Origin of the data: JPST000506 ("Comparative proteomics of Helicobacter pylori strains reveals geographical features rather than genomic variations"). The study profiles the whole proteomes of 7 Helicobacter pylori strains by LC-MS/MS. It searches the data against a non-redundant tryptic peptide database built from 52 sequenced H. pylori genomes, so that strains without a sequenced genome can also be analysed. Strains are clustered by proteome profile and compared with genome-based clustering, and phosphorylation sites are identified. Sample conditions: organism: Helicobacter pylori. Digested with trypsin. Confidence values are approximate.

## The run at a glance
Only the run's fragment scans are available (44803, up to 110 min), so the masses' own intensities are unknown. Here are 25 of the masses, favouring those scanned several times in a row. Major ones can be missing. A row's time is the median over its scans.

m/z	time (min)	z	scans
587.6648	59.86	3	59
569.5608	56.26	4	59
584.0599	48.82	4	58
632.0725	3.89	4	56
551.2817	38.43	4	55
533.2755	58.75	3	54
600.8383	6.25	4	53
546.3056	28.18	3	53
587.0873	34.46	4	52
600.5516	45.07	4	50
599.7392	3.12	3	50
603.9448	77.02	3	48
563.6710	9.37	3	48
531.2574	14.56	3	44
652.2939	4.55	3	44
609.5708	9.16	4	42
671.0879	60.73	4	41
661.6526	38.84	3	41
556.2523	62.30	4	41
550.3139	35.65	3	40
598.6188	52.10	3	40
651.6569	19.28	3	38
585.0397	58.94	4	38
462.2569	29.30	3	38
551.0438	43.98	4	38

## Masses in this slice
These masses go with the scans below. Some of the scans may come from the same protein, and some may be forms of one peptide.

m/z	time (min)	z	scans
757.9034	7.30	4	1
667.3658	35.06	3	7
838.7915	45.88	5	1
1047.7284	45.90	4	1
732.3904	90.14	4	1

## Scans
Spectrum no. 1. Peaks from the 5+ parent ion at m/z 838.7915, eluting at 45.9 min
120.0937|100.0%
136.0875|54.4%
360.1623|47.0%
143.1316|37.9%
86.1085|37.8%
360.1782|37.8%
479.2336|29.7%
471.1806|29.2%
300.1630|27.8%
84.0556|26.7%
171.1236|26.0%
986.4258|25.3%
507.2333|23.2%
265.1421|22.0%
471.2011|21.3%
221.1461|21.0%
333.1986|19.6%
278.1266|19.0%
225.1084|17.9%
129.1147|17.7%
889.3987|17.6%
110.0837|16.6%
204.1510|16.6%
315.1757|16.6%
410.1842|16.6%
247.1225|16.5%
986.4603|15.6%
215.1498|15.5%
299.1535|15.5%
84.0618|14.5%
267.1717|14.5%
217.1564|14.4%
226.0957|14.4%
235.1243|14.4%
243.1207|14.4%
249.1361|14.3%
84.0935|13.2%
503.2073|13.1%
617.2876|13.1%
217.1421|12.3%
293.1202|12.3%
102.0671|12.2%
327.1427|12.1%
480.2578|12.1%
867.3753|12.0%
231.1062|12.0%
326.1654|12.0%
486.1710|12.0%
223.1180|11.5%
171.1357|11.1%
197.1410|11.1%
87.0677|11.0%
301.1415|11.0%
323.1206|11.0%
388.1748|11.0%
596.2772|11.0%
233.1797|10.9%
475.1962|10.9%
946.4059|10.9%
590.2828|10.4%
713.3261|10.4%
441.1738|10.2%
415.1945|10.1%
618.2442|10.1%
Peptide call: AVEYYDKNEAGTLSYHSLSGDTETFLAIQPFDFFEGK [50%]
Matched peaks:
ion	m/z
y(4)	480.2578
y(7) +FDF	889.3987
y(8) +P	986.4603
b(3) +AVE	300.1630
y(3)-H2O	315.1757

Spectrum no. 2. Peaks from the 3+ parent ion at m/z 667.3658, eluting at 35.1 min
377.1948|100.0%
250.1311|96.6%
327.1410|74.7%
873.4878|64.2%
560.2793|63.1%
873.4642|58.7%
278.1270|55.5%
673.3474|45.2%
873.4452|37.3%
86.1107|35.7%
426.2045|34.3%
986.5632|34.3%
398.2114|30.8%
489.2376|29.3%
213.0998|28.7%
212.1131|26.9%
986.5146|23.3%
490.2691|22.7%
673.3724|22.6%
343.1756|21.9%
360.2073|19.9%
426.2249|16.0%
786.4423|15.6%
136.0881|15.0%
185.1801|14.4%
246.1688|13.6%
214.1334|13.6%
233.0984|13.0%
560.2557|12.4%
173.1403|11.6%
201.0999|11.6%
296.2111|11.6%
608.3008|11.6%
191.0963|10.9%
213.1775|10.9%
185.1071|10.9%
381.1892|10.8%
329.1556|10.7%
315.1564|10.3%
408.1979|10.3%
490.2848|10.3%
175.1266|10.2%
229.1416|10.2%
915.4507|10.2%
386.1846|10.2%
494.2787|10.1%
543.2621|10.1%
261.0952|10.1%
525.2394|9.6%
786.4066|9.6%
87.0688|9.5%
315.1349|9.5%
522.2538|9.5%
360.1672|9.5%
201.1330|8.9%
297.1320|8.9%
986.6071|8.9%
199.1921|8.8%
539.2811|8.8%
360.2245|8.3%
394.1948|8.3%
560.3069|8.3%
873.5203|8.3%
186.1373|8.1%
Peptide call: NYVLVPDNVISLLAENAR [99%]
Matched peaks:
ion	m/z
y(3) +NAR	360.2073
y(4) +E	489.2376
y(5) +A	560.2793
y(6) +L	673.3724
y(7) +L	786.4423
y(8) +S	873.4878
y(9) +I	986.5632
b(3) +NYV	377.1948
b(4) +L	490.2691
b(8)	915.4507
y(3)-NH3	343.1756
y(5)-NH3	543.2621
b(2)-NH3	261.0952
b(3)-NH3	360.1672
internal AEN	315.1349
internal VPDN	426.2045
internal PDNVI	539.2811

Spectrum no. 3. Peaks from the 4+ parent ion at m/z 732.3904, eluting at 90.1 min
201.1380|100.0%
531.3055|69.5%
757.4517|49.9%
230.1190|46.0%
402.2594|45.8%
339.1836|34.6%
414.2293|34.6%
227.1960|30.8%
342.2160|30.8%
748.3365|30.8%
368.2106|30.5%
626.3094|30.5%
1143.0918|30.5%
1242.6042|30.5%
Peptide call: DIITQAPIDFEDVREVSLQLLENLR [60%]
Matched peaks:
ion	m/z
y(3) +NLR	402.2594
y(4) +E	531.3055
y(6) +LL	757.4517
y(19)++	1143.0918
b(3) +DII	342.2160

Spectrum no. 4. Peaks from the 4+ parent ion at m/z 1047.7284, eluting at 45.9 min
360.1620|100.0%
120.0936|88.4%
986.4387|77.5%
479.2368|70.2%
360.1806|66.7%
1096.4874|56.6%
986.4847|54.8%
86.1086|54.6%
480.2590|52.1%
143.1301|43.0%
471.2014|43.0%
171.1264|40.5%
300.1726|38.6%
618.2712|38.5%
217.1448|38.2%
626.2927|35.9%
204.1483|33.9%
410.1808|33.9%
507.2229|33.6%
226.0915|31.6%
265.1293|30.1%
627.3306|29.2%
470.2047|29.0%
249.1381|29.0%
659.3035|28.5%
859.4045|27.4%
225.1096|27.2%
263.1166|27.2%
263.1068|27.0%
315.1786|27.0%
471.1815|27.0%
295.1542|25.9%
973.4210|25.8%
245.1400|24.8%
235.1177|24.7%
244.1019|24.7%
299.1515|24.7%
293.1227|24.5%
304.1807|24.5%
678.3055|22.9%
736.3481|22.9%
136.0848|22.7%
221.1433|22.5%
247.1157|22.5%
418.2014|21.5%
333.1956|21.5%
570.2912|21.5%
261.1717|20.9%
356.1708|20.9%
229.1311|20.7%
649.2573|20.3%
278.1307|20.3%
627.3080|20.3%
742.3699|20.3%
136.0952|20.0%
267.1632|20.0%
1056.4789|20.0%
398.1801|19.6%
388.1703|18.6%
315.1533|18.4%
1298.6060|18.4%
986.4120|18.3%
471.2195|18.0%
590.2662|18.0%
Peptide call: AVEYYNQNEAGTLSYHSLSGNTETFLAIQPFDFFEGK [60%]
Matched peaks:
ion	m/z
y(3) +EGK	333.1956
y(4) +F	480.2590
y(5) +F	627.3080
y(6) +D	742.3699
y(8) +PF	986.4847
y(11) +AIQ	1298.6060
b(3) +AVE	300.1726
b(5) +YY	626.2927
y(3)-H2O	315.1786
y(9)-H2O	1096.4874

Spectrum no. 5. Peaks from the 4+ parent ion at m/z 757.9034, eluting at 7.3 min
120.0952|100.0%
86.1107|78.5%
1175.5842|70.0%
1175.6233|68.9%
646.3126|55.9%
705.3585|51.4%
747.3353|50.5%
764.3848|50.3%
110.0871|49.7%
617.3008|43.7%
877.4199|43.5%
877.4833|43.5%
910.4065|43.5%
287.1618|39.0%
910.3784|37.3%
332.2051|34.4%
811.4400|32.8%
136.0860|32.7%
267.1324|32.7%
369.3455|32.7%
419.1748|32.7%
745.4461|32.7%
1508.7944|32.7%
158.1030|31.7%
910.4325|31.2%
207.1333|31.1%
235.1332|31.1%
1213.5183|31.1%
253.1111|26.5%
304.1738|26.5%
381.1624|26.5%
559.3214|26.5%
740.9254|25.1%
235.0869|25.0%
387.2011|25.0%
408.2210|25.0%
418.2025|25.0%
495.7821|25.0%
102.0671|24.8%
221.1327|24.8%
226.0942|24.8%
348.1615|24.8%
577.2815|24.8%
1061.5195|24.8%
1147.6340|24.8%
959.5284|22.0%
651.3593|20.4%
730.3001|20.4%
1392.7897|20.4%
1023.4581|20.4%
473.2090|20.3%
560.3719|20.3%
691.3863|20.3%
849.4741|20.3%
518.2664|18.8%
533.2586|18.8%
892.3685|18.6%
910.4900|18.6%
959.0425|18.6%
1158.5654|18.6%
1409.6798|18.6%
Peptide call: RMLSEFLLANPHVLLISAIYTNNNER [99%]
Matched peaks:
ion	m/z
y(3) +NER	418.2025
y(5) +NN	646.3126
y(6) +T	747.3353
y(7) +Y	910.4065
y(8) +I	1023.4581
b(5)	617.3008
b(6) +F	764.3848
b(7) +L	877.4833
b(8)++ +L	495.7821
b(10) +AN	1175.6233
b(12) +PH	1409.6798
b(12)++	705.3585
b(13) +V	1508.7944
b(14)++ +L	811.4400
y(6)-NH3	730.3001
y(7)-H2O	892.3685
b(10)-NH3	1158.5654
b(17)-H2O++	959.0425
b(17)-NH3++	959.5284
a(10)	1147.6340

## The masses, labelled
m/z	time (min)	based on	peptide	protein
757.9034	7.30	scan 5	RMLSEFLLANPHVLLISAIYTNNNER	Methyl-accepting chemotaxis protein (A0A7K1NZ06)
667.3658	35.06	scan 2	NYVLVPDNVISLLAENAR	HP_0664
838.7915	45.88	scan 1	AVEYYDKNEAGTLSYHSLSGDTETFLAIQPFDFFEGK (uncertain)	-
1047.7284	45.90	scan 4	AVEYYNQNEAGTLSYHSLSGNTETFLAIQPFDFFEGK (uncertain)	Methyl-accepting chemotaxis protein (A0A7K1NZ06), if the peptide is right
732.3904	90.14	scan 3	DIITQAPIDFEDVREVSLQLLENLR (uncertain)	HP_0664, if the peptide is right